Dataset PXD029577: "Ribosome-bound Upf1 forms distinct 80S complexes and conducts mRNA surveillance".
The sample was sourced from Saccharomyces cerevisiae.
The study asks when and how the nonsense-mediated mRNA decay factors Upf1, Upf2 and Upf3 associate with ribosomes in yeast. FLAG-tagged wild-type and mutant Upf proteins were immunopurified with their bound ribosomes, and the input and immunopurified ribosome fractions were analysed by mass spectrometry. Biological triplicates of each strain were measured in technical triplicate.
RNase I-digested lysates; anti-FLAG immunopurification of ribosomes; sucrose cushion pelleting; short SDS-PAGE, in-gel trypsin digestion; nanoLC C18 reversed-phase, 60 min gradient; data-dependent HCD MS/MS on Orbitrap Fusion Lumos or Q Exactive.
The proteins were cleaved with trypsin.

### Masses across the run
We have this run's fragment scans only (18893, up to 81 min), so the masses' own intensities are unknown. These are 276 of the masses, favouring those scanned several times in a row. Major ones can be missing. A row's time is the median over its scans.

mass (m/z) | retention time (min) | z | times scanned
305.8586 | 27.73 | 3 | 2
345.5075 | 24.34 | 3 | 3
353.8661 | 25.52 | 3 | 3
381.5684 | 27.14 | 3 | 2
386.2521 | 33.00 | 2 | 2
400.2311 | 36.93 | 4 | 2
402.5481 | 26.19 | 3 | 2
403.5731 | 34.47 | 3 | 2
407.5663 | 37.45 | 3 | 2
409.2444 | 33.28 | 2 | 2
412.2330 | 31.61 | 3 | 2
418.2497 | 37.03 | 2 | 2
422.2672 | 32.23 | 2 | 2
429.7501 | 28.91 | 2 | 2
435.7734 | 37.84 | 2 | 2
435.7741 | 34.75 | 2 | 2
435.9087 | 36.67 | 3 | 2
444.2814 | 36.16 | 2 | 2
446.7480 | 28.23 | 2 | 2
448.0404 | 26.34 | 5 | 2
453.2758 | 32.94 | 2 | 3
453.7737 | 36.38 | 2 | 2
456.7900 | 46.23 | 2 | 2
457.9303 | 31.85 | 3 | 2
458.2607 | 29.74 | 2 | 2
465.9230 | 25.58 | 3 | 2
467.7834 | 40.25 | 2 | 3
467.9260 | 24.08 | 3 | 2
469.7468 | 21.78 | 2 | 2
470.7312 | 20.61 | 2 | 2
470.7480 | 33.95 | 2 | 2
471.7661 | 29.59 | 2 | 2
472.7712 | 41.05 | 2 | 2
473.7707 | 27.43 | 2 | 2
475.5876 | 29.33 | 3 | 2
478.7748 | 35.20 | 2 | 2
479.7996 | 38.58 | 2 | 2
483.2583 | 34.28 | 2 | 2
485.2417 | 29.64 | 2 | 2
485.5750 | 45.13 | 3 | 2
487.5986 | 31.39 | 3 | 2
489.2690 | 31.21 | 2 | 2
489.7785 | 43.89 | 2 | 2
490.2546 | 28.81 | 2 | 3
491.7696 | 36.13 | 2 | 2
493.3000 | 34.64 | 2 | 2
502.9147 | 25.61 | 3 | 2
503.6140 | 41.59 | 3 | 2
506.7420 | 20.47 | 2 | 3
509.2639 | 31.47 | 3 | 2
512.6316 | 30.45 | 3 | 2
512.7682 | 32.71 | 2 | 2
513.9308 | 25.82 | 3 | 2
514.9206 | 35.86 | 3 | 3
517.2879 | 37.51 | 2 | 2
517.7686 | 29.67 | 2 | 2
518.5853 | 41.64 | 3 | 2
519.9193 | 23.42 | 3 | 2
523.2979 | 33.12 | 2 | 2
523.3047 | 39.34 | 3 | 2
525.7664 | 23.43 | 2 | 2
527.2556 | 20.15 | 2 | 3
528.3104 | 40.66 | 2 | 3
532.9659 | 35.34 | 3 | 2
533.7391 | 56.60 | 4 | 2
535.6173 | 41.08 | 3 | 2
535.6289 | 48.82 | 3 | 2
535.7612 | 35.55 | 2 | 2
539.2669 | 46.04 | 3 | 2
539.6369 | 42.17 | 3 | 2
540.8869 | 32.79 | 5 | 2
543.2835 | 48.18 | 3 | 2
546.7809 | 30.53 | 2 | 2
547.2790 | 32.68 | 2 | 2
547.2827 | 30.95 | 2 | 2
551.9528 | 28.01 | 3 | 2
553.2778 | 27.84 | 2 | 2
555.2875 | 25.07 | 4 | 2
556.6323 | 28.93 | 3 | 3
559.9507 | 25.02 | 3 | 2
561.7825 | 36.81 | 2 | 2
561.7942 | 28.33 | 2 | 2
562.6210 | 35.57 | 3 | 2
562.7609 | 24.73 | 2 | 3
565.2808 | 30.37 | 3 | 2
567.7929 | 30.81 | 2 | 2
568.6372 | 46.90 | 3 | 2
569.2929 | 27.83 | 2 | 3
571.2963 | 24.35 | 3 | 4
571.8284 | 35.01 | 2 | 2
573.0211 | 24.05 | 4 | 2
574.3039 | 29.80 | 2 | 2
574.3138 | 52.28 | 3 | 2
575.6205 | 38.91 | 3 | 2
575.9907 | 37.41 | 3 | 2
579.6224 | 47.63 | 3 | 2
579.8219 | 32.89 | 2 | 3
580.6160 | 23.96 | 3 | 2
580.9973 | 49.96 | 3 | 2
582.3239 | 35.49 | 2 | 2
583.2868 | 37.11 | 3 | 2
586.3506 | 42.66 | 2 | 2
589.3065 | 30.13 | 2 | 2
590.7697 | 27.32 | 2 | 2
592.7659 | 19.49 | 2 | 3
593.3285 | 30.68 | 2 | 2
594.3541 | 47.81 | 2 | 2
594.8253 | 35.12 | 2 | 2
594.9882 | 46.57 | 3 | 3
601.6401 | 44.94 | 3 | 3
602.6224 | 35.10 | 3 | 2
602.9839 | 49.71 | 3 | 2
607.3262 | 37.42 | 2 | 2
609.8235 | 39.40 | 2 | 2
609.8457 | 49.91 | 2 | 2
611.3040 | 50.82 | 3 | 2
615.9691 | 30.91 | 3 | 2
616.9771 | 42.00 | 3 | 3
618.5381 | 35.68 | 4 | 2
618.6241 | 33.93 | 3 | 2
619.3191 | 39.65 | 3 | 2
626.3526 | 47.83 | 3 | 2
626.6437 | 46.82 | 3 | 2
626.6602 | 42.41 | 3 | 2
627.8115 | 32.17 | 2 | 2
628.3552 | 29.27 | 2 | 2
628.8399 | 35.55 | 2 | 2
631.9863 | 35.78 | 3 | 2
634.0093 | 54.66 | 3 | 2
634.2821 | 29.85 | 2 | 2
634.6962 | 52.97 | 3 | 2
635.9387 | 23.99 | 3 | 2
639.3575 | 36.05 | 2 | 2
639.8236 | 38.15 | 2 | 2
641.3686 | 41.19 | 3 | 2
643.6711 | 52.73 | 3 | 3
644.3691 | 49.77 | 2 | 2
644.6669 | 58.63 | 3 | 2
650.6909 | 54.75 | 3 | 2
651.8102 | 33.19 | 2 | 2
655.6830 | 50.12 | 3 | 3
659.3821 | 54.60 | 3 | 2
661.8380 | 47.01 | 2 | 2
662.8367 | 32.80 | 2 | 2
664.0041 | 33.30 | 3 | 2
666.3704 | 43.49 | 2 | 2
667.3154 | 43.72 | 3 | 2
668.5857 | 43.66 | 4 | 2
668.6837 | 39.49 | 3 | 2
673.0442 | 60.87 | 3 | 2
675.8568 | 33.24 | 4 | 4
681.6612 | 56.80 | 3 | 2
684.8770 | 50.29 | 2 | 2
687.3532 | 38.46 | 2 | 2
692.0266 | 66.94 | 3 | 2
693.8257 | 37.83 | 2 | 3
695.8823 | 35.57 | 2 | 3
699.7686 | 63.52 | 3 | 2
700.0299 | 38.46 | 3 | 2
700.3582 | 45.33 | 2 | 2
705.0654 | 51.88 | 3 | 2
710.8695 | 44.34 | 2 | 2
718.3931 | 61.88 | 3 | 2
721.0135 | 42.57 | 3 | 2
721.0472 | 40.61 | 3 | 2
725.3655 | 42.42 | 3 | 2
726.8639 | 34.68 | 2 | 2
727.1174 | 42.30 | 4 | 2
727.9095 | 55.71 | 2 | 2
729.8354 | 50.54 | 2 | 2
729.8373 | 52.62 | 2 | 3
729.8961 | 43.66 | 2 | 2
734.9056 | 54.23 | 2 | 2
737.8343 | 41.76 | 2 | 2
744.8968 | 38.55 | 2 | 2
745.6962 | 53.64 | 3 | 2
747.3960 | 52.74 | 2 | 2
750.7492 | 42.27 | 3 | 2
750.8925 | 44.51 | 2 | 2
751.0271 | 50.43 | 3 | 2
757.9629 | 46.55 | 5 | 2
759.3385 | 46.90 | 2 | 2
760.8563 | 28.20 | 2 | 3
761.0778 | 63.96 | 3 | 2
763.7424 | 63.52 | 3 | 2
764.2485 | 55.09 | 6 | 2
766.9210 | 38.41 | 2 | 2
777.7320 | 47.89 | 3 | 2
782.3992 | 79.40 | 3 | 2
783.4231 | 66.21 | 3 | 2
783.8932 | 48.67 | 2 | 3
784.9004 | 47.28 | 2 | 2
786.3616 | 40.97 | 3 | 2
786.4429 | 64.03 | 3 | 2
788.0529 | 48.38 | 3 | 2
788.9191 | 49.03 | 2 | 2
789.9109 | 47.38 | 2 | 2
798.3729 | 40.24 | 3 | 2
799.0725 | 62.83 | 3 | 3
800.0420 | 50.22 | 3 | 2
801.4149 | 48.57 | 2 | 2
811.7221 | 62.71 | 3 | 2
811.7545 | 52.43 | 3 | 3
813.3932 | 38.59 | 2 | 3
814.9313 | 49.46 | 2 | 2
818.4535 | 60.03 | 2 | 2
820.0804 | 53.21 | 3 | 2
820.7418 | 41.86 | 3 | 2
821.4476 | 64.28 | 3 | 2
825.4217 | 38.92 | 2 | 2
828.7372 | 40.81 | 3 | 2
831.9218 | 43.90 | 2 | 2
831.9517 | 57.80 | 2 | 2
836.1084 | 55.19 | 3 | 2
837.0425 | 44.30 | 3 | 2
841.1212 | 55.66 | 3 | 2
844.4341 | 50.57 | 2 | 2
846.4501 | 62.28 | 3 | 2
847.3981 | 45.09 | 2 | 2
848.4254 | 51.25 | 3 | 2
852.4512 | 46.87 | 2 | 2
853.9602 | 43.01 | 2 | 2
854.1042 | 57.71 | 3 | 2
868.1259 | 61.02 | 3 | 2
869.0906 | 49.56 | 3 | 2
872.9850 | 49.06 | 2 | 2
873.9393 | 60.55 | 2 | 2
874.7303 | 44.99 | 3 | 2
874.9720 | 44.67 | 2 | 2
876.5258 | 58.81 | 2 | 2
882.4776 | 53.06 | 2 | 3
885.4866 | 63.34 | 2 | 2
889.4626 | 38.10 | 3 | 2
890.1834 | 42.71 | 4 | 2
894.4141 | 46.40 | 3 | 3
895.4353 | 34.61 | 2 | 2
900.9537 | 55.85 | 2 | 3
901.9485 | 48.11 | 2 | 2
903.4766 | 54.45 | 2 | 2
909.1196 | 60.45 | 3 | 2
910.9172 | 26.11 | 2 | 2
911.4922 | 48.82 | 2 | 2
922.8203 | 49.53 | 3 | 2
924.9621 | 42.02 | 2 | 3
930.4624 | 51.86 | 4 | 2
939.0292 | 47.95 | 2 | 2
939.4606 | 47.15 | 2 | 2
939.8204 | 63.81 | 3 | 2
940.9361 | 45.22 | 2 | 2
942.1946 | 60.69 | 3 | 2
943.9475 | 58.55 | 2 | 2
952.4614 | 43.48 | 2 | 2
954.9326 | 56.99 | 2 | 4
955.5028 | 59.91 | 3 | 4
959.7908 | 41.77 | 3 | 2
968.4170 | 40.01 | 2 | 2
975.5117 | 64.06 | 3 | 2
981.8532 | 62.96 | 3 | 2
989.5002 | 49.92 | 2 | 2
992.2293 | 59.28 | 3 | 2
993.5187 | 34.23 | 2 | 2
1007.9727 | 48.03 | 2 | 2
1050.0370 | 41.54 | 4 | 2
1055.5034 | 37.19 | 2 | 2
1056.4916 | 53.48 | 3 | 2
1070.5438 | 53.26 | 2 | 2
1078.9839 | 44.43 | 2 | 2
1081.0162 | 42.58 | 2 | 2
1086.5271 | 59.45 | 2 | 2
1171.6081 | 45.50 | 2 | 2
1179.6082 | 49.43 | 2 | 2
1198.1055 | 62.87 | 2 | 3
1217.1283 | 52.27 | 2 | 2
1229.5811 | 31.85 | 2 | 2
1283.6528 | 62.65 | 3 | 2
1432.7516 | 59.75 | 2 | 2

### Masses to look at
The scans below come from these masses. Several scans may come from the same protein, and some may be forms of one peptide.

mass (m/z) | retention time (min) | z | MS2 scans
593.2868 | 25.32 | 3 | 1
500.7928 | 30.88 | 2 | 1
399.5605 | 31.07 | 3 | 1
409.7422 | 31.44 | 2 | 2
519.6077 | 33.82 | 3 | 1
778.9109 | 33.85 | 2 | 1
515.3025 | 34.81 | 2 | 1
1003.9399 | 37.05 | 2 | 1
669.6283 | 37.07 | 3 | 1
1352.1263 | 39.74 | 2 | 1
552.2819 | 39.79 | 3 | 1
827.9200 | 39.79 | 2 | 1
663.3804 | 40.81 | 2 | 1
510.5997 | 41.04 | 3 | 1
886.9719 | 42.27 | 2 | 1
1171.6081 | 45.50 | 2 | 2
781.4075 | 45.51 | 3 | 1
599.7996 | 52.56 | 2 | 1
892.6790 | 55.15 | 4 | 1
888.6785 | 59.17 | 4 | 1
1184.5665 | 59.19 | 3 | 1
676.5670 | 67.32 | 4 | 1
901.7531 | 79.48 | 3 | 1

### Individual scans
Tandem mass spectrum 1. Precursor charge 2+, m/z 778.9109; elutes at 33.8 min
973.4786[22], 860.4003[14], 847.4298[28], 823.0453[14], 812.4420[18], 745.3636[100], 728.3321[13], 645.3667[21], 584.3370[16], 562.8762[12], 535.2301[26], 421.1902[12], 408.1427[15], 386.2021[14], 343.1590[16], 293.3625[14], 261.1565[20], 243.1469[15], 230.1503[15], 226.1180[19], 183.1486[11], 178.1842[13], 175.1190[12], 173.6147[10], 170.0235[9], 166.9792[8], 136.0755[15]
Top hit: KNDLILDPINC[+57.0215]NK (99%)
Assigned peaks: [(226.12, "b2-17"), (243.15, "b2"), (261.16, "y2"), (343.16, "int NDL"), (421.19, "y3"), (535.23, "y4"), (584.34, "b5"), (728.33, "y6-17"), (745.36, "y6"), (812.44, "b7"), (860.40, "y7"), (973.48, "y8")]

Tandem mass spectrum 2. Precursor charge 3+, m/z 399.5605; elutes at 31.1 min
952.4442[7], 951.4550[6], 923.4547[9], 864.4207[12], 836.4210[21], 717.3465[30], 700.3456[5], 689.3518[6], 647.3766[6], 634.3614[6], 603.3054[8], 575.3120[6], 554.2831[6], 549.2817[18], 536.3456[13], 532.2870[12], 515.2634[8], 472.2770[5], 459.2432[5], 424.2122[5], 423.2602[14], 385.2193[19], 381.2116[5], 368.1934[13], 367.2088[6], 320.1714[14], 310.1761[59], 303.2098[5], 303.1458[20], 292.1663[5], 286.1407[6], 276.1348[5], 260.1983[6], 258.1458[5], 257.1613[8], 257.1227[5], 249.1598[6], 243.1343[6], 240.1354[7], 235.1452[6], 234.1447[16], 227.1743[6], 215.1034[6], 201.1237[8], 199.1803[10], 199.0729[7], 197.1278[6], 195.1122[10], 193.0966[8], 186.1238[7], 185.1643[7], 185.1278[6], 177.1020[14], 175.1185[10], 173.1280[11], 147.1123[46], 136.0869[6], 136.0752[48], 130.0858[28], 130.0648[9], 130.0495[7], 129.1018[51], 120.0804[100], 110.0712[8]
Top hit: KQQFELIYK (99%)
Assigned peaks: [(120.08, "b2-18^2"), (129.10, "y1-18"), (130.09, "y1-17"), (136.08, "immonium Y"), (147.11, "y1"), (199.18, "int LI-28"), (227.17, "int LI"), (240.14, "b2-17"), (243.13, "int EL"), (257.12, "int QQ"), (257.16, "b2"), (276.13, "int QF"), (292.17, "y2-18"), (310.18, "y2"), (367.21, "b3-18"), (368.19, "b3-17"), (385.22, "b3"), (423.26, "y3"), (515.26, "b4-17"), (532.29, "b4"), (536.35, "y4"), (647.38, "y5-18")]

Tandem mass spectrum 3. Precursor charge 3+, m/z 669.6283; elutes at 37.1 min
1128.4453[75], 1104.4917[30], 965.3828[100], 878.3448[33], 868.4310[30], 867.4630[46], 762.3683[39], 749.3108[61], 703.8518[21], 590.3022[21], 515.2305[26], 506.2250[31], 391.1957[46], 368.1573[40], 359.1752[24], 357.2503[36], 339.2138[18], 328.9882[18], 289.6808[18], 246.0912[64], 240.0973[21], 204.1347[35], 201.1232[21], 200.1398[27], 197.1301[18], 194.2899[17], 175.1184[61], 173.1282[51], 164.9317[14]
Top hit: QQQFFTVYSENEDSER (90%)
Assigned peaks: [(173.13, "int TV-28"), (175.12, "y1"), (201.12, "int TV"), (240.10, "b2-17"), (368.16, "b3-17"), (391.20, "y3"), (506.23, "y4"), (515.23, "b4-17"), (749.31, "y6"), (762.37, "b6-18"), (878.34, "y7"), (965.38, "y8"), (1128.45, "y9")]

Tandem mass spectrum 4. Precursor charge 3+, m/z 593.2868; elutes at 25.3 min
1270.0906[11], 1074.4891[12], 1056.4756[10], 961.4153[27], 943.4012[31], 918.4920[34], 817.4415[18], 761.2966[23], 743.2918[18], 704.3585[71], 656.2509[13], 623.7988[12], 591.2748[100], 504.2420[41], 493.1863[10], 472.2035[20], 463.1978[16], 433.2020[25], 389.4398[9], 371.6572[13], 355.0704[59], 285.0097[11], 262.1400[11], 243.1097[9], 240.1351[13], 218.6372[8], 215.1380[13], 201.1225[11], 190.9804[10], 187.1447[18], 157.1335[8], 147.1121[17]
Top hit: EKADDDSVTIISAGNDK (99%)
Assigned peaks: [(147.11, "y1"), (187.14, "int TI-28"), (201.12, "int VT"), (215.14, "int TI"), (240.14, "b2-18"), (243.11, "int AGN"), (262.14, "y2"), (433.20, "y4"), (472.20, "b9-18^2"), (504.24, "y5"), (591.27, "y6"), (656.25, "b6-18"), (704.36, "y7"), (743.29, "b7-18"), (761.30, "b7"), (817.44, "y8"), (918.49, "y9"), (943.40, "b9-18"), (961.42, "b9"), (1056.48, "b10-18"), (1074.49, "b10")]

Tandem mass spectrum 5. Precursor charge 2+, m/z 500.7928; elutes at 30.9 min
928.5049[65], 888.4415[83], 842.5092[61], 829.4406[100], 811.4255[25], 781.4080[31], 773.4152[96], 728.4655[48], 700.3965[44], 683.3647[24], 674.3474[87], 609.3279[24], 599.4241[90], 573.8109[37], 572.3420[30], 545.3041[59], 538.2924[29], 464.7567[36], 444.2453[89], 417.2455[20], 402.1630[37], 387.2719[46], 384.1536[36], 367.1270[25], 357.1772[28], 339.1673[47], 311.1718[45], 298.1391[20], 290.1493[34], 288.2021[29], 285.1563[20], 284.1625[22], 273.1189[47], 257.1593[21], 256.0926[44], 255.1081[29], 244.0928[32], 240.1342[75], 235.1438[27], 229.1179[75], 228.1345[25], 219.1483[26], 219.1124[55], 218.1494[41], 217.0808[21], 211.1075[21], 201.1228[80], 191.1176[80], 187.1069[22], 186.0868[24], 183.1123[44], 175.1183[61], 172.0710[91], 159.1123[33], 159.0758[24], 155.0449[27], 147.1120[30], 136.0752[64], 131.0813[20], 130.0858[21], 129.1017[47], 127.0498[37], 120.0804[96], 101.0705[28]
Top hit: ASNEVLVLR (99%)
Assigned peaks: [(131.08, "a2"), (159.08, "b2"), (175.12, "y1"), (255.11, "b3-18"), (256.09, "b3-17"), (273.12, "b3"), (288.20, "y2"), (384.15, "b4-18"), (387.27, "y3"), (402.16, "b4"), (599.42, "y5"), (728.47, "y6"), (842.51, "y7")]

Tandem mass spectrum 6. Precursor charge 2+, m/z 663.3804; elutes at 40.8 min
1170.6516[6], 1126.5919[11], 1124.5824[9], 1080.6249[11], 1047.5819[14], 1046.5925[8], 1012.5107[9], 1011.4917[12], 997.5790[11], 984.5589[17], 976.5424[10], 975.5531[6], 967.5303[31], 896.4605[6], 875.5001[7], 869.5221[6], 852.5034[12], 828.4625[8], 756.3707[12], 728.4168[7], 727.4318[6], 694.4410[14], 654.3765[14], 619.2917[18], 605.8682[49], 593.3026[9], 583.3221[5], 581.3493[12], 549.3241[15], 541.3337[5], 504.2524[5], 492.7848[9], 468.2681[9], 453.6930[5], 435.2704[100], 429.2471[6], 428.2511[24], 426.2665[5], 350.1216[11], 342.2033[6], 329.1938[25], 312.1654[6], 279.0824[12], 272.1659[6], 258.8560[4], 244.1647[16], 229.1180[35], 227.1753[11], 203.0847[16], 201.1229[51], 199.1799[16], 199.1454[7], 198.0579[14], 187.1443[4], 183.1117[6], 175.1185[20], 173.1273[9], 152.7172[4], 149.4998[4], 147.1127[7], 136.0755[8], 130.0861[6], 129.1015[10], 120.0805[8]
Top hit: DLIDSALLRPGR (99%)
Assigned peaks: [(175.12, "y1"), (199.18, "int LI-28"), (201.12, "a2"), (227.18, "int LI"), (229.12, "b2"), (312.17, "y3-17"), (329.19, "y3"), (342.20, "b3"), (426.27, "y8-18^2"), (435.27, "y8^2"), (468.27, "y4-17"), (492.78, "y9^2"), (549.32, "y10^2"), (581.35, "y5-17"), (605.87, "y11^2"), (654.38, "prec-18^2"), (694.44, "y6-17"), (852.50, "y8-17"), (967.53, "y9-17"), (984.56, "y9"), (997.58, "b9"), (1080.62, "y10-17")]

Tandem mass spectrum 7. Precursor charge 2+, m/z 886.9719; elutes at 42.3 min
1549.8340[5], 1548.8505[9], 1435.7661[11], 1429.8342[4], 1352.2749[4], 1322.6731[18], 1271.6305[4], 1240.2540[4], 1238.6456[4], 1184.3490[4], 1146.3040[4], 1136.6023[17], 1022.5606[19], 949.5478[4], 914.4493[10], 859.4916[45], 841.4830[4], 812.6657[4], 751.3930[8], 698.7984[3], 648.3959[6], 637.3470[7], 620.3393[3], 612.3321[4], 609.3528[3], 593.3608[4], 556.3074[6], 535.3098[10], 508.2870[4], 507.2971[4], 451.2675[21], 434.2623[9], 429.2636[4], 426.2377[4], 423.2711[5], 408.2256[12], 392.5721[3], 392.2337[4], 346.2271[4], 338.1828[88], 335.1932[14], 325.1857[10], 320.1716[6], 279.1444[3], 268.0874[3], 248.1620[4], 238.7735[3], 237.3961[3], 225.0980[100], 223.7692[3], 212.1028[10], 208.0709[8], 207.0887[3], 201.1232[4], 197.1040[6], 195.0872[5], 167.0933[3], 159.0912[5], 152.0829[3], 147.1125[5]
Top hit: SHLLWNYPNLTVSTK (99%)
Assigned peaks: [(147.11, "y1"), (159.09, "immonium W"), (197.10, "a2"), (201.12, "int TV"), (207.09, "b2-18"), (212.10, "int PN"), (225.10, "b2"), (248.16, "y2"), (320.17, "b3-18"), (325.19, "int PNL"), (335.19, "y3"), (338.18, "b3"), (423.27, "a4"), (426.24, "int PNLT"), (434.26, "y4"), (451.27, "b4"), (535.31, "y5"), (609.35, "a5"), (637.35, "b5"), (648.40, "y6"), (751.39, "b6"), (841.48, "y8-18"), (859.49, "y8"), (914.45, "b7"), (1022.56, "y9"), (1136.60, "y10"), (1238.65, "b10"), (1322.67, "y11"), (1435.77, "y12"), (1548.85, "y13")]

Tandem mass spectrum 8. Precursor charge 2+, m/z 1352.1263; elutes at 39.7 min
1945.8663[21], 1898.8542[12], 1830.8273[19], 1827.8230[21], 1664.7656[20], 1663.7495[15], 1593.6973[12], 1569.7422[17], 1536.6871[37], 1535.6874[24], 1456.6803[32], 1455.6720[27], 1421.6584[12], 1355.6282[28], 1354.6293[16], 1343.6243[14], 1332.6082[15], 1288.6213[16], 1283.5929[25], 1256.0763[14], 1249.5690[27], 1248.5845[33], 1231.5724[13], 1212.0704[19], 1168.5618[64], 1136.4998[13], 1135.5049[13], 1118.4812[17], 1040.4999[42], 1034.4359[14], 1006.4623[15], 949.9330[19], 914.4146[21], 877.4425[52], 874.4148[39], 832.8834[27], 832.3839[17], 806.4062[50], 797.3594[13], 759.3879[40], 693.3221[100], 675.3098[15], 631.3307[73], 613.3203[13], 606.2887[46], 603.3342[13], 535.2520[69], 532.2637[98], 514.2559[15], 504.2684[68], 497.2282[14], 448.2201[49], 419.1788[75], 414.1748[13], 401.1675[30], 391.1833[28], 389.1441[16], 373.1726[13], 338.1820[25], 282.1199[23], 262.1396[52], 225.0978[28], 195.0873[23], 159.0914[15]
Top hit: GHSHIVQDC[+57.0215]TLTADGAYALSASWDK (99%)
Assigned peaks: [(159.09, "immonium W"), (195.09, "b2"), (225.10, "int HS"), (262.14, "y2"), (282.12, "b3"), (338.18, "int SHI"), (389.14, "int SWD"), (391.18, "a4"), (401.17, "b4-18"), (419.18, "b4"), (448.22, "y3"), (504.27, "a5"), (514.26, "b5-18"), (532.26, "b5"), (535.25, "y4"), (603.33, "a6"), (606.29, "y5"), (613.32, "b6-18"), (631.33, "b6"), (675.31, "b12^2"), (693.32, "y6"), (759.39, "b7"), (806.41, "y7"), (832.38, "b16^2"), (832.88, "b16^2 M+1"), (874.41, "b8"), (877.44, "y8"), (1034.44, "b9"), (1040.50, "y9"), (1118.48, "b10-17"), (1135.50, "b10"), (1136.50, "b10 M+1"), (1168.56, "y11"), (1248.58, "b11"), (1283.59, "y12"), (1332.61, "b12-17"), (1343.62, "prec-17^2"), (1354.63, "y13"), (1455.67, "y14"), (1456.68, "y14 M+1"), (1535.69, "b14"), (1536.69, "b14 M+1"), (1663.75, "b16"), (1664.77, "b16 M+1")]

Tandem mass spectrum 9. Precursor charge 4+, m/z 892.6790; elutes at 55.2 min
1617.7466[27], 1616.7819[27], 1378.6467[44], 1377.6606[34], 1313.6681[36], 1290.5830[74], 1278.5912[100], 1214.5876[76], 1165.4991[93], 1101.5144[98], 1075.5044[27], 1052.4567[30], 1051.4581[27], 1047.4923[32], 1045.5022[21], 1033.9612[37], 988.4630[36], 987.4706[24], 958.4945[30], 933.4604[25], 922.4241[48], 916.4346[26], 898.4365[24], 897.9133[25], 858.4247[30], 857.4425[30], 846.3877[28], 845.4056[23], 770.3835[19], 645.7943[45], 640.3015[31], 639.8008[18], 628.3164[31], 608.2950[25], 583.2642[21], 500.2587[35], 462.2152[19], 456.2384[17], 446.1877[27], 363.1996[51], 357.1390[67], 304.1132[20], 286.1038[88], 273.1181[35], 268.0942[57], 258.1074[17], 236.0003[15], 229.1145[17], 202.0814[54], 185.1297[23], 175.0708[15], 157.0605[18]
Top hit: DSTAATSGDKLNELVNSALDSTVINEFM[+15.9949]QHSTR (90%)
Assigned peaks: [(175.07, "a2"), (185.13, "int AL"), (202.08, "int NS"), (273.12, "int NSA"), (286.10, "b3-18"), (304.11, "b3"), (357.14, "b4-18"), (363.20, "y3"), (446.19, "b5"), (500.26, "y4"), (583.26, "y9^2"), (628.32, "y5"), (639.80, "y10^2"), (645.79, "b13^2"), (858.42, "y7-64"), (922.42, "y7"), (987.47, "y8-64"), (1045.50, "b21^2"), (1047.49, "b11"), (1051.46, "y8"), (1052.46, "y8 M+1"), (1101.51, "y9-64"), (1165.50, "y9"), (1214.59, "y10-64"), (1278.59, "y10"), (1290.58, "b13"), (1313.67, "y11-64"), (1377.66, "y11"), (1616.78, "b16")]

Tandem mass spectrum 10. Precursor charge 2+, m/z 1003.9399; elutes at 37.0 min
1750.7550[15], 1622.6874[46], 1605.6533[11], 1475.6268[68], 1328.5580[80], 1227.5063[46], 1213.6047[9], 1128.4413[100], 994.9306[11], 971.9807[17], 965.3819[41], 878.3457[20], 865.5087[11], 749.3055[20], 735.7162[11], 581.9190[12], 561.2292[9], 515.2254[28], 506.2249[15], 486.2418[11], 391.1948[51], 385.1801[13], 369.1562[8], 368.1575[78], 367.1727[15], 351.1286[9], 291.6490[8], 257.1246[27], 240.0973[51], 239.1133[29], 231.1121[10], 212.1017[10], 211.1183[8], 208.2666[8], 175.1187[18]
The same neutral mass as scan 3, at another charge and at about the same time. Recurring here: that scan's y1, y3, y4, y6, y7, y8 and y9.
Top hit: QQQFFTVYSENEDSER (99%)
Assigned peaks: [(175.12, "y1"), (239.11, "b2-18"), (240.10, "b2-17"), (257.12, "b2"), (367.17, "b3-18"), (368.16, "b3-17"), (385.18, "b3"), (391.19, "y3"), (506.22, "y4"), (515.23, "b4-17"), (749.31, "y6"), (878.35, "y7"), (965.38, "y8"), (994.93, "prec-18^2"), (1128.44, "y9"), (1227.51, "y10"), (1328.56, "y11"), (1475.63, "y12"), (1605.65, "y13-17"), (1622.69, "y13"), (1750.76, "y14")]

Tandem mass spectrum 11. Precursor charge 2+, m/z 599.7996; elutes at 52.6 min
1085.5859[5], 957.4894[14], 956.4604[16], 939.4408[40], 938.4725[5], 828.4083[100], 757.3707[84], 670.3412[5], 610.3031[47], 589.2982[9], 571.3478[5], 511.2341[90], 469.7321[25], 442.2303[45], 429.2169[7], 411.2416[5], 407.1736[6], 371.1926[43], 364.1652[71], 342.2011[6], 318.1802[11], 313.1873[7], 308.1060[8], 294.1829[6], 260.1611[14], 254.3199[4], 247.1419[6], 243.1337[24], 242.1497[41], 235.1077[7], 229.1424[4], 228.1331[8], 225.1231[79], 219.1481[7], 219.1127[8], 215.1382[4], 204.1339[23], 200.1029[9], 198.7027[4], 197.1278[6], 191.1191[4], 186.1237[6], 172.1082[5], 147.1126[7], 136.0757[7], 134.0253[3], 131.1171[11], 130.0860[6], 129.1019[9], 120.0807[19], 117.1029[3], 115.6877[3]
Top hit: [+42.0106]-SIQAFVFC[+57.0215]GK (99%)
Assigned peaks: [(120.08, "immonium F"), (129.10, "y1-18"), (130.09, "y1-17"), (147.11, "y1"), (172.11, "int QA-28"), (186.12, "y2-18"), (191.12, "int AF-28"), (200.10, "int QA"), (204.13, "y2"), (215.14, "a2"), (219.11, "int AF"), (219.15, "int FV-28"), (225.12, "b2-18"), (242.15, "int IQ"), (243.13, "b2"), (247.14, "int FV"), (308.11, "int FC[+57.0215]"), (313.19, "int IQA"), (318.18, "int AFV"), (364.17, "y3"), (371.19, "b3"), (407.17, "int VFC[+57.0215]"), (442.23, "b4"), (511.23, "y4"), (589.30, "b5"), (610.30, "y5"), (757.37, "y6"), (828.41, "y7"), (939.44, "y8-17"), (956.46, "y8")]

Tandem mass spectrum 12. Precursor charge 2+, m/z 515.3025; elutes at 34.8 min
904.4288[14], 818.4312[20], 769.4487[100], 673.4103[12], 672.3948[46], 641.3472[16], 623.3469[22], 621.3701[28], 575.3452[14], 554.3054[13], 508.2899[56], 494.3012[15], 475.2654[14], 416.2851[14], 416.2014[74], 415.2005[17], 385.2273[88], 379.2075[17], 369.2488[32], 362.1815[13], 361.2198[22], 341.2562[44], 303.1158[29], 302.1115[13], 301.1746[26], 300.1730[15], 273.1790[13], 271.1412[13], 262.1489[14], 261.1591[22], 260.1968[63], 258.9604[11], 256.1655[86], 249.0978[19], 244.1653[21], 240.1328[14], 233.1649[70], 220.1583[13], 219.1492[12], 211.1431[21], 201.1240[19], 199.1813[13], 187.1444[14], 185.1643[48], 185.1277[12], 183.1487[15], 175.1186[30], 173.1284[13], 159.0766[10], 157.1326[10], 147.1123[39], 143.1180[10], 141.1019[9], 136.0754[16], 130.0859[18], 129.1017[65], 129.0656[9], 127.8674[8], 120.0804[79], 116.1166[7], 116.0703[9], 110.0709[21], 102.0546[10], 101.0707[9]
Top hit: IFPPSVIEK (55%) / anything else (45%)
Assigned peaks: [(102.05, "immonium E"), (120.08, "immonium F"), (129.10, "y1-18"), (130.09, "y1-17"), (147.11, "y1"), (233.16, "a2"), (261.16, "b2"), (385.23, "y7^2"), (494.30, "int PPSVI"), (575.35, "y5"), (623.35, "b6-18"), (672.39, "y6"), (769.45, "y7")]

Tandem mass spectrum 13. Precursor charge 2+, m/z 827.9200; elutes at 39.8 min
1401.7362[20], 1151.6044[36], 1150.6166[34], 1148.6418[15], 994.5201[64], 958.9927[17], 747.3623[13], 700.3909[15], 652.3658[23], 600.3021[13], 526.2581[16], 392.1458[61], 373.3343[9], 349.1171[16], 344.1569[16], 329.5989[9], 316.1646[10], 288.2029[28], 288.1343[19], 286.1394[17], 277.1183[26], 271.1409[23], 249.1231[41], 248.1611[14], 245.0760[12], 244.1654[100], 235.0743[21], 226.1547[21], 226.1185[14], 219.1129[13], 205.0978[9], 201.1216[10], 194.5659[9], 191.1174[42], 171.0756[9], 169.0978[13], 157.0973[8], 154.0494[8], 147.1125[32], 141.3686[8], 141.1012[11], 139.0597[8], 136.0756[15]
Top hit: FEDLGVGGLDKEFTK (99%)
Assigned peaks: [(147.11, "y1"), (248.16, "y2"), (249.12, "a2"), (271.14, "int GVGG"), (277.12, "b2"), (286.14, "int DLG"), (392.15, "b3"), (652.37, "y5"), (994.52, "y9"), (1150.62, "y11")]

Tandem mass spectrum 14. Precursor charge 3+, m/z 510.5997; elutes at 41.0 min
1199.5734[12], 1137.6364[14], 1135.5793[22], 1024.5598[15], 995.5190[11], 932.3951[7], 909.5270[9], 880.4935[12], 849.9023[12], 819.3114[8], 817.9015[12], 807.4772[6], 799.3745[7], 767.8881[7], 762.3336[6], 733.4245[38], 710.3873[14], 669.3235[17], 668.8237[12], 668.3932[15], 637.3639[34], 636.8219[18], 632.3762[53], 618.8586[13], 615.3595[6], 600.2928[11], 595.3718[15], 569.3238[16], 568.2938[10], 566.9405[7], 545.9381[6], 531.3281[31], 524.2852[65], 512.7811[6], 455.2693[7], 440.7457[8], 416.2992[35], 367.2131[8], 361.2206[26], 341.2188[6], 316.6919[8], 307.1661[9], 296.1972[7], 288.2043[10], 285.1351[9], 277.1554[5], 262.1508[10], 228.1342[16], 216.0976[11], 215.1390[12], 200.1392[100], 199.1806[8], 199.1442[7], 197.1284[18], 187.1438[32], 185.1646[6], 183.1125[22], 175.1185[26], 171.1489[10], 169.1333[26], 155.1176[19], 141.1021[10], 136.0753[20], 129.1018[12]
Top hit: TLEEYSGIIYVSR (99%)
Assigned peaks: [(136.08, "immonium Y"), (175.12, "y1"), (187.14, "a2"), (197.13, "b2-18"), (215.14, "b2"), (262.15, "y2"), (361.22, "y3"), (367.21, "y6-17^2"), (524.29, "y4"), (637.36, "y5"), (733.42, "y6-17"), (762.33, "b7-18"), (807.48, "y7")]

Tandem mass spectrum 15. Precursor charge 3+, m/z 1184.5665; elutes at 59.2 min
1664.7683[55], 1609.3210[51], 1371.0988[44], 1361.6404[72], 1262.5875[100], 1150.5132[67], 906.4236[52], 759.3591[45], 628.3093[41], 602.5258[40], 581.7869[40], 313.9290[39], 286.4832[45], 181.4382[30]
Relative to scan 9, the neutral mass is about 16.01 Da lighter. Recurring here: scan 9's y5. Shifted by that mass: scan 9's y7 to 906.42, y10 to 1262.59, y11 to 1361.64.
Top hit: DSTAATSGDKLNELVNSALDSTVINEFMQHSTR (60%) / anything else (40%)
Assigned peaks: [(628.31, "y5"), (759.36, "y6"), (906.42, "y7"), (1262.59, "y10"), (1361.64, "y11"), (1664.77, "y14")]

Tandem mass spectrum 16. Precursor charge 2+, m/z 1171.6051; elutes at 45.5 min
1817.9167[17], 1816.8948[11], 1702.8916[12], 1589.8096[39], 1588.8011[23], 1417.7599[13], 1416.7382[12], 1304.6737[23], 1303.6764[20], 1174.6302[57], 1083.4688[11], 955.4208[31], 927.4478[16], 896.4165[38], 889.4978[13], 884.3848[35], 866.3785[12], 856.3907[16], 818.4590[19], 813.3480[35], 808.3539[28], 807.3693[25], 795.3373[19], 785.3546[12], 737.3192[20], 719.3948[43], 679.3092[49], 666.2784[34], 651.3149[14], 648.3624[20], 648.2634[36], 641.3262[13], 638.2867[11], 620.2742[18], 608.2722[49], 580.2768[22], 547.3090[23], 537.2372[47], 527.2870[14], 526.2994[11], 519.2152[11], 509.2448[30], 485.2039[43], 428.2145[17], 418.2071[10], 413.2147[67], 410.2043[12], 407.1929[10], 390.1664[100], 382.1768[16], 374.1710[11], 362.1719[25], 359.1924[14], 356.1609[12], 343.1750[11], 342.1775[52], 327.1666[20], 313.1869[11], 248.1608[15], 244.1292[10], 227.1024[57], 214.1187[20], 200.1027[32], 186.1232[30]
Top hit: NVQAIDLGDIEPTSAVATGIETK (99%)
Assigned peaks: [(186.12, "a2"), (214.12, "b2"), (248.16, "y2"), (313.19, "int QAI"), (342.18, "b3"), (359.19, "y3-18"), (413.21, "b4"), (428.21, "int QAID"), (526.30, "b5"), (547.31, "y5"), (641.33, "b6"), (648.36, "y6"), (719.39, "y7"), (818.46, "y8"), (889.50, "y9"), (1174.63, "y12"), (1303.68, "y13"), (1304.67, "y13 M+1"), (1588.80, "y16"), (1589.81, "y16 M+1")]

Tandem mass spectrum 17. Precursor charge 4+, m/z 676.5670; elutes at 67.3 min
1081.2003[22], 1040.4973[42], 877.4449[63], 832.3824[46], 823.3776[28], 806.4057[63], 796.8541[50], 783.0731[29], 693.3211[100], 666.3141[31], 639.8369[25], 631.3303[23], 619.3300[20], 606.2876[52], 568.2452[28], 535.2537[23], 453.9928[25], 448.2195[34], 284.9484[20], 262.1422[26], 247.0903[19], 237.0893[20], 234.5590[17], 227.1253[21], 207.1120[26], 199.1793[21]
Same neutral mass as scan 8, at another charge, but 28 min later. Recurring here: scan 8's y2, y3, y4, y5, y6, y7, y8 and y9.
Top hit: GHSHIVQDC[+57.0215]TLTADGAYALSASWDK (90%)
Assigned peaks: [(262.14, "y2"), (448.22, "y3"), (535.25, "y4"), (568.25, "b10^2"), (606.29, "y5"), (631.33, "b6"), (666.31, "b12-18^2"), (693.32, "y6"), (796.85, "b15^2"), (806.41, "y7"), (823.38, "b16-18^2"), (832.38, "b16^2"), (877.44, "y8"), (1040.50, "y9")]

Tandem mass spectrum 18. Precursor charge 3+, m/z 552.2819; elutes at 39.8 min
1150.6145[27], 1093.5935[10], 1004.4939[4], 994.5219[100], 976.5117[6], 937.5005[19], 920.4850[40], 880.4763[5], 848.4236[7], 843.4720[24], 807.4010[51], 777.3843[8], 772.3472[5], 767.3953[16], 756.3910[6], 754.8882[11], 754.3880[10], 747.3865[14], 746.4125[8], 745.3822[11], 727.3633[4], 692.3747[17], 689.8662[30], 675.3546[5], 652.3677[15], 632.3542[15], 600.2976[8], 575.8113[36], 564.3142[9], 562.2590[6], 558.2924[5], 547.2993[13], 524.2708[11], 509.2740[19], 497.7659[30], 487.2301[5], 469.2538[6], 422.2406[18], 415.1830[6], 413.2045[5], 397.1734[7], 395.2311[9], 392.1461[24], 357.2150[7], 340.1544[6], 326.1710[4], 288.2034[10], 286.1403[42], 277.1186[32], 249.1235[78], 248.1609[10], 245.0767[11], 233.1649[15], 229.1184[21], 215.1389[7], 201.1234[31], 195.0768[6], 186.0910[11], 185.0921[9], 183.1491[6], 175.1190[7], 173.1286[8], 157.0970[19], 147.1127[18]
The same neutral mass as scan 13, at another charge and at about the same time. The peaks in common include that scan's b2, b3, y1, y2, y5, y9 and y11.
Top hit: FEDLGVGGLDKEFTK (99%)
Assigned peaks: [(147.11, "y1"), (157.10, "int GV"), (201.12, "int DL-28"), (229.12, "int DL"), (245.08, "int ED"), (248.16, "y2"), (249.12, "a2"), (277.12, "b2"), (286.14, "int DLG"), (357.22, "int LDK"), (392.15, "b3"), (395.23, "y3"), (415.18, "int EDLG"), (469.25, "y8^2"), (497.77, "y9^2"), (524.27, "y4"), (547.30, "y10^2"), (575.81, "y11^2"), (632.35, "y12^2"), (652.37, "y5"), (689.87, "y13^2"), (745.38, "y14-18^2"), (754.39, "y14^2"), (754.89, "y14^2 M+1"), (767.40, "y6"), (880.48, "y7"), (937.50, "y8"), (976.51, "y9-18"), (994.52, "y9"), (1093.59, "y10"), (1150.61, "y11")]

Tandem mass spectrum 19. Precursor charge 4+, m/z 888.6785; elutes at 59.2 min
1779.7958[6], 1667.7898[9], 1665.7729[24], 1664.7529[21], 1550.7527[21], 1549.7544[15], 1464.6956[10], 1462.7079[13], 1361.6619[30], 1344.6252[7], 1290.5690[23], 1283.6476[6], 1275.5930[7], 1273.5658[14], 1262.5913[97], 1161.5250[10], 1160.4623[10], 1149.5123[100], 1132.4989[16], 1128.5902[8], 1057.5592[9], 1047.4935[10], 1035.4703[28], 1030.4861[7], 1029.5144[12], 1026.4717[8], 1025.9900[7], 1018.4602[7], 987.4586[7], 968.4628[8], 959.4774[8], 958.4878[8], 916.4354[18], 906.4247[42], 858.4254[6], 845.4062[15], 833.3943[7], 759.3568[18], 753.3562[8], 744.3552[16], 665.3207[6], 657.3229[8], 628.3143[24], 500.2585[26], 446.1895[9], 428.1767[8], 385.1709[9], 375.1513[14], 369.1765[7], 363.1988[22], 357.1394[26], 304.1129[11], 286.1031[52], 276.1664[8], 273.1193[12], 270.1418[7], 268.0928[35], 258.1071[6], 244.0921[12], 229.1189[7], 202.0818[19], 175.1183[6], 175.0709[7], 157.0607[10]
Against scan 9, the neutral mass is about 16.00 Da lighter. Shared peaks include scan 9's b3, b5, b11, b13, y3, y4 and y5. Shifted by that mass: that scan's y7 to 906.42, y8 to 1035.47, y9 to 1149.51, y10 to 1262.59, y11 to 1361.66.
Top hit: DSTAATSGDKLNELVNSALDSTVINEFMQHSTR (99%)
Assigned peaks: [(175.07, "a2"), (175.12, "y1"), (202.08, "int NS"), (229.12, "int LD"), (244.09, "int NE"), (273.12, "int NSA"), (276.17, "y2"), (286.10, "b3-18"), (304.11, "b3"), (357.14, "b4-18"), (363.20, "y3"), (375.15, "b4"), (428.18, "b5-18"), (446.19, "b5"), (500.26, "y4"), (628.31, "y5"), (759.36, "y6"), (906.42, "y7"), (916.44, "y16-17^2"), (968.46, "y17^2"), (1035.47, "y8"), (1047.49, "b11"), (1149.51, "y9"), (1161.53, "b12"), (1262.59, "y10"), (1273.57, "b13-17"), (1290.57, "b13"), (1344.63, "y11-17"), (1361.66, "y11"), (1462.71, "y12"), (1549.75, "y13"), (1550.75, "y13 M+1"), (1664.75, "y14")]

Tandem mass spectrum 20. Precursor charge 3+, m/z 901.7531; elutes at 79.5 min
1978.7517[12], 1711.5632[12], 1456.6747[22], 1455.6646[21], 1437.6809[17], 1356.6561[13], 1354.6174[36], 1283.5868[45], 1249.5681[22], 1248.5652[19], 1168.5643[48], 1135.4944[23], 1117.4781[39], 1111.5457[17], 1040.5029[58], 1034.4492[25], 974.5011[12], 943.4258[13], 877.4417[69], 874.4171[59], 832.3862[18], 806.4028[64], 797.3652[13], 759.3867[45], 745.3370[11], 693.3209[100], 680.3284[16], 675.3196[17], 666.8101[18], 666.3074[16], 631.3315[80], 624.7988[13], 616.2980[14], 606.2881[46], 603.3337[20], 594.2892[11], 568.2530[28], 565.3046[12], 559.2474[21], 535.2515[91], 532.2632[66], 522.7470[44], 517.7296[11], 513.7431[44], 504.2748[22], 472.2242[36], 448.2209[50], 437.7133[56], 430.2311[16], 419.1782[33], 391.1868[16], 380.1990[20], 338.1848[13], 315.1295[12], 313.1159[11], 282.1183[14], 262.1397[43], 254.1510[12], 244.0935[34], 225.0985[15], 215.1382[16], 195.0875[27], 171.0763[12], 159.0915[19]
The same neutral mass as scan 8, in a different charge state, but 40 min later. Shared peaks include that scan's y6, y7, y8, y9, y11, y12, y13 and y14.
Top hit: GHSHIVQDC[+57.0215]TLTADGAYALSASWDK (99%)
Assigned peaks: [(159.09, "immonium W"), (195.09, "b2"), (215.14, "int TL"), (225.10, "int HS"), (244.09, "int QD"), (262.14, "y2"), (282.12, "b3"), (315.13, "int ADGA"), (338.18, "int SHI"), (380.20, "b7^2"), (391.19, "a4"), (419.18, "b4"), (437.71, "b8^2"), (448.22, "y3"), (517.73, "b9^2"), (532.26, "b5"), (535.25, "y4"), (559.25, "b10-18^2"), (568.25, "b10^2"), (603.33, "a6"), (606.29, "y5"), (624.80, "b11^2"), (631.33, "b6"), (666.31, "b12-18^2"), (666.81, "b12-17^2"), (675.32, "b12^2"), (693.32, "y6"), (759.39, "b7"), (806.40, "y7"), (832.39, "b16^2"), (874.42, "b8"), (877.44, "y8"), (1034.45, "b9"), (1040.50, "y9"), (1111.55, "y10"), (1117.48, "b10-18"), (1135.49, "b10"), (1168.56, "y11"), (1248.57, "b11"), (1249.57, "b11 M+1"), (1283.59, "y12"), (1354.62, "y13"), (1437.68, "y14-18"), (1455.66, "y14"), (1456.67, "y14 M+1")]

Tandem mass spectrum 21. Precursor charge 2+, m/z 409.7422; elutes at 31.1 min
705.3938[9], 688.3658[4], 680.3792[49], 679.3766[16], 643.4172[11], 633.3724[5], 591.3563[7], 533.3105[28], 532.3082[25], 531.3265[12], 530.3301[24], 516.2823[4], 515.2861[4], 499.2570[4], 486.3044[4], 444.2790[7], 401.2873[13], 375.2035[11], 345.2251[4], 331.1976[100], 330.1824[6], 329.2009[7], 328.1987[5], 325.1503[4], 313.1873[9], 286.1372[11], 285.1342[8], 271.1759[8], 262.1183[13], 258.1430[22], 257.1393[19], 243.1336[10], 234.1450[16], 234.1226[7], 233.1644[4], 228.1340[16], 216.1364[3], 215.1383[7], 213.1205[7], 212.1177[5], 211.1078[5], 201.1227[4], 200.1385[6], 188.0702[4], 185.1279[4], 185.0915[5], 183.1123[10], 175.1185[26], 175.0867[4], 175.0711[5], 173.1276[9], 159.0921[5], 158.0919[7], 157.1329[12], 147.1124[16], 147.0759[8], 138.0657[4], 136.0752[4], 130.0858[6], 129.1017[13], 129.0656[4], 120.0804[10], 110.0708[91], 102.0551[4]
Top hit: INFIPSK (99%)
Assigned peaks: [(120.08, "immonium F"), (129.10, "y1-18"), (130.09, "y1-17"), (147.11, "y1"), (200.14, "a2"), (211.11, "b2-17"), (216.14, "y2-18"), (228.13, "b2"), (234.15, "y2"), (313.19, "y3-18"), (331.20, "y3"), (375.20, "b3"), (444.28, "y4"), (591.36, "y5"), (688.37, "y6-17"), (705.39, "y6")]

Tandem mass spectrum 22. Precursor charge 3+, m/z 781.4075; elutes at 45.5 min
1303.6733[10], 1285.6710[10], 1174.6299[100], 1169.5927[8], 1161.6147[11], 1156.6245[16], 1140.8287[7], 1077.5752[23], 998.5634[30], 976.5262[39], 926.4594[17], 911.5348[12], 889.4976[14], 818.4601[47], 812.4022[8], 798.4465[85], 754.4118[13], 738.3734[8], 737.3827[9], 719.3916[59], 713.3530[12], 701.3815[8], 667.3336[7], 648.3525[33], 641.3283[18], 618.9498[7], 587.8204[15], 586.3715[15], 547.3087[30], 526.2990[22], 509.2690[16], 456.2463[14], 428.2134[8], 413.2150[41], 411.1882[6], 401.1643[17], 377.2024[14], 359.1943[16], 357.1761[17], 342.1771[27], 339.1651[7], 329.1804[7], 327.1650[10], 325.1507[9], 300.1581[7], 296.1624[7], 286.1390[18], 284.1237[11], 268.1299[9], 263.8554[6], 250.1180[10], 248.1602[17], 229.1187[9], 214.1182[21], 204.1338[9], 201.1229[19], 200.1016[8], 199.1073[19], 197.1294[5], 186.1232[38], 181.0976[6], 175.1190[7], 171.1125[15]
Same neutral mass as scan 16, in a different charge state and at about the same time. The peaks in common include that scan's y2, y5, y6, y7, y8, y9, y12 and y13.
Top hit: NVQAIDLGDIEPTSAVATGIETK (99%)
Assigned peaks: [(171.11, "int LG"), (181.10, "int PT-18"), (186.12, "a2"), (199.11, "int PT"), (200.10, "int QA"), (201.12, "int ID-28"), (214.12, "b2"), (229.12, "int ID"), (248.16, "y2"), (286.14, "int DLG"), (325.15, "b3-17"), (329.18, "int SAVA"), (342.18, "b3"), (357.18, "int PTSA"), (359.19, "y3-18"), (377.20, "y3"), (401.16, "int DLGD"), (413.22, "b4"), (428.21, "int QAID"), (456.25, "int PTSAV"), (509.27, "b5-17"), (526.30, "b5"), (547.31, "y5"), (587.82, "y12^2"), (641.33, "b6"), (648.35, "y6"), (701.38, "y7-18"), (719.39, "y7"), (737.38, "b7-17"), (754.41, "b7"), (818.46, "y8"), (889.50, "y9"), (926.46, "b9"), (976.53, "y10"), (1077.58, "y11"), (1156.62, "y12-18"), (1174.63, "y12"), (1285.67, "y13-18"), (1303.67, "y13")]

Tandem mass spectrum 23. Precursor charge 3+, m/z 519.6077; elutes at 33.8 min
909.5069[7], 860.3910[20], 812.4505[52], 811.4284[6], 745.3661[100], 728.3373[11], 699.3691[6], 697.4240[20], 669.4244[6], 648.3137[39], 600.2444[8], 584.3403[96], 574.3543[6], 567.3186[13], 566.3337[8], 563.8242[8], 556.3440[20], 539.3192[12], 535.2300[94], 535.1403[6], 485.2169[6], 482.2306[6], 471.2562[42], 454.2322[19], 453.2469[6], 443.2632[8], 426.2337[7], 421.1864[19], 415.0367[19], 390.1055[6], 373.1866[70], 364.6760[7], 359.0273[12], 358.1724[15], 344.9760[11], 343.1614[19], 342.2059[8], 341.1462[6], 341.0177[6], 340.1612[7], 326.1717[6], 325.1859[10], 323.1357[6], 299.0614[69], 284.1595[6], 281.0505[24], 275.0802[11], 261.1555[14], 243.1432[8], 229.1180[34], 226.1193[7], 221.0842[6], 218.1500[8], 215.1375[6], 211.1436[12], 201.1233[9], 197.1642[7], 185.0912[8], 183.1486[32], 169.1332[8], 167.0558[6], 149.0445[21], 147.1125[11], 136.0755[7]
The same neutral mass as scan 1, at another charge and at about the same time. Recurring here: scan 1's b2, b5, b7, y2, y3, y4, y6 and y7.
Top hit: KNDLILDPINC[+57.0215]NK (99%)
Assigned peaks: [(147.11, "y1"), (183.15, "int PI-28"), (201.12, "int DL-28"), (211.14, "int PI"), (226.12, "b2-17"), (229.12, "int DL"), (243.14, "b2"), (261.16, "y2"), (275.08, "int NC[+57.0215]"), (284.16, "b5-17^2"), (325.19, "int PIN"), (326.17, "int LDP"), (340.16, "b3-18"), (341.15, "b3-17"), (343.16, "int NDL"), (358.17, "b3"), (364.68, "y6-17^2"), (373.19, "y6^2"), (421.19, "y3"), (443.26, "a4"), (453.25, "b4-18"), (454.23, "b4-17"), (471.26, "b4"), (485.22, "int PINC[+57.0215]"), (535.23, "y4"), (556.34, "a5"), (566.33, "b5-18"), (567.32, "b5-17"), (584.34, "b5"), (648.31, "y5"), (669.42, "a6"), (697.42, "b6"), (728.34, "y6-17"), (745.37, "y6"), (812.45, "b7"), (860.39, "y7"), (909.51, "b8")]

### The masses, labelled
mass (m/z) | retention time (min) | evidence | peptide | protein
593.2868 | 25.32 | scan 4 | EKADDDSVTIISAGNDK | ASC1
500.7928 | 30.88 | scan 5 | ASNEVLVLR | ASC1
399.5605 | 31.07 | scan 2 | KQQFELIYK | GCD1
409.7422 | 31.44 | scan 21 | INFIPSK | GCD1
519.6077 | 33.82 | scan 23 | KNDLILDPINC[+57.0215]NK | GCD1
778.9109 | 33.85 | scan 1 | KNDLILDPINC[+57.0215]NK | GCD1
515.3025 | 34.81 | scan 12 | IFPPSVIEK (uncertain) | SEC18, if the peptide is right
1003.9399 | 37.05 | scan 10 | QQQFFTVYSENEDSER | GCD1
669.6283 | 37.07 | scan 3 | QQQFFTVYSENEDSER | GCD1
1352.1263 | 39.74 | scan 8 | GHSHIVQDC[+57.0215]TLTADGAYALSASWDK | ASC1
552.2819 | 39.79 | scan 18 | FEDLGVGGLDKEFTK | SEC18
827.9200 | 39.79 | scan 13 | FEDLGVGGLDKEFTK | SEC18
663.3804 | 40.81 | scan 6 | DLIDSALLRPGR | SEC18 (or a close relative)
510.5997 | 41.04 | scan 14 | TLEEYSGIIYVSR | NOP15
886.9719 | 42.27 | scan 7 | SHLLWNYPNLTVSTK | GCD1
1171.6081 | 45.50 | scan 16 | NVQAIDLGDIEPTSAVATGIETK | SEC18
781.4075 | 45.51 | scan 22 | NVQAIDLGDIEPTSAVATGIETK | SEC18
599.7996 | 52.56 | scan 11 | [+42.0106]-SIQAFVFC[+57.0215]GK | GCD1
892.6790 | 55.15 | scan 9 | DSTAATSGDKLNELVNSALDSTVINEFM[+15.9949]QHSTR | GCD1
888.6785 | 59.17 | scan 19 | DSTAATSGDKLNELVNSALDSTVINEFMQHSTR | GCD1
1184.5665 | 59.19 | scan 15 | DSTAATSGDKLNELVNSALDSTVINEFMQHSTR (uncertain) | GCD1, if the peptide is right
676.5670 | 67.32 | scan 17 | GHSHIVQDC[+57.0215]TLTADGAYALSASWDK | ASC1
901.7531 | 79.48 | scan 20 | GHSHIVQDC[+57.0215]TLTADGAYALSASWDK | ASC1

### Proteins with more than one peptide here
- Scans 1, 2, 3, 7, 9, 10, 11, 19, 21 and 23: 7 peptides of Translation initiation factor eIF2B subunit gamma (GCD1, P09032). These scans cover residues 2-11, 31-63, 116-124, 141-147, 219-234, 257-271 and 346-358 of its 578 residues. Scan 15 may belong here too.
- Scans 4, 5, 8, 17 and 20: 3 peptides of Small ribosomal subunit protein RACK1 (ASC1, P38011). These scans cover residues 2-10, 63-87 and 160-176 of its 319 residues.
- Scans 6, 13, 16, 18 and 22: 3 peptides of Vesicular-fusion protein SEC18 (SEC18, P18759). These scans cover residues 173-195, 236-250 and 398-409 of its 758 residues. 1 of the peptides could also come from a close relative. Scan 12 may belong here too.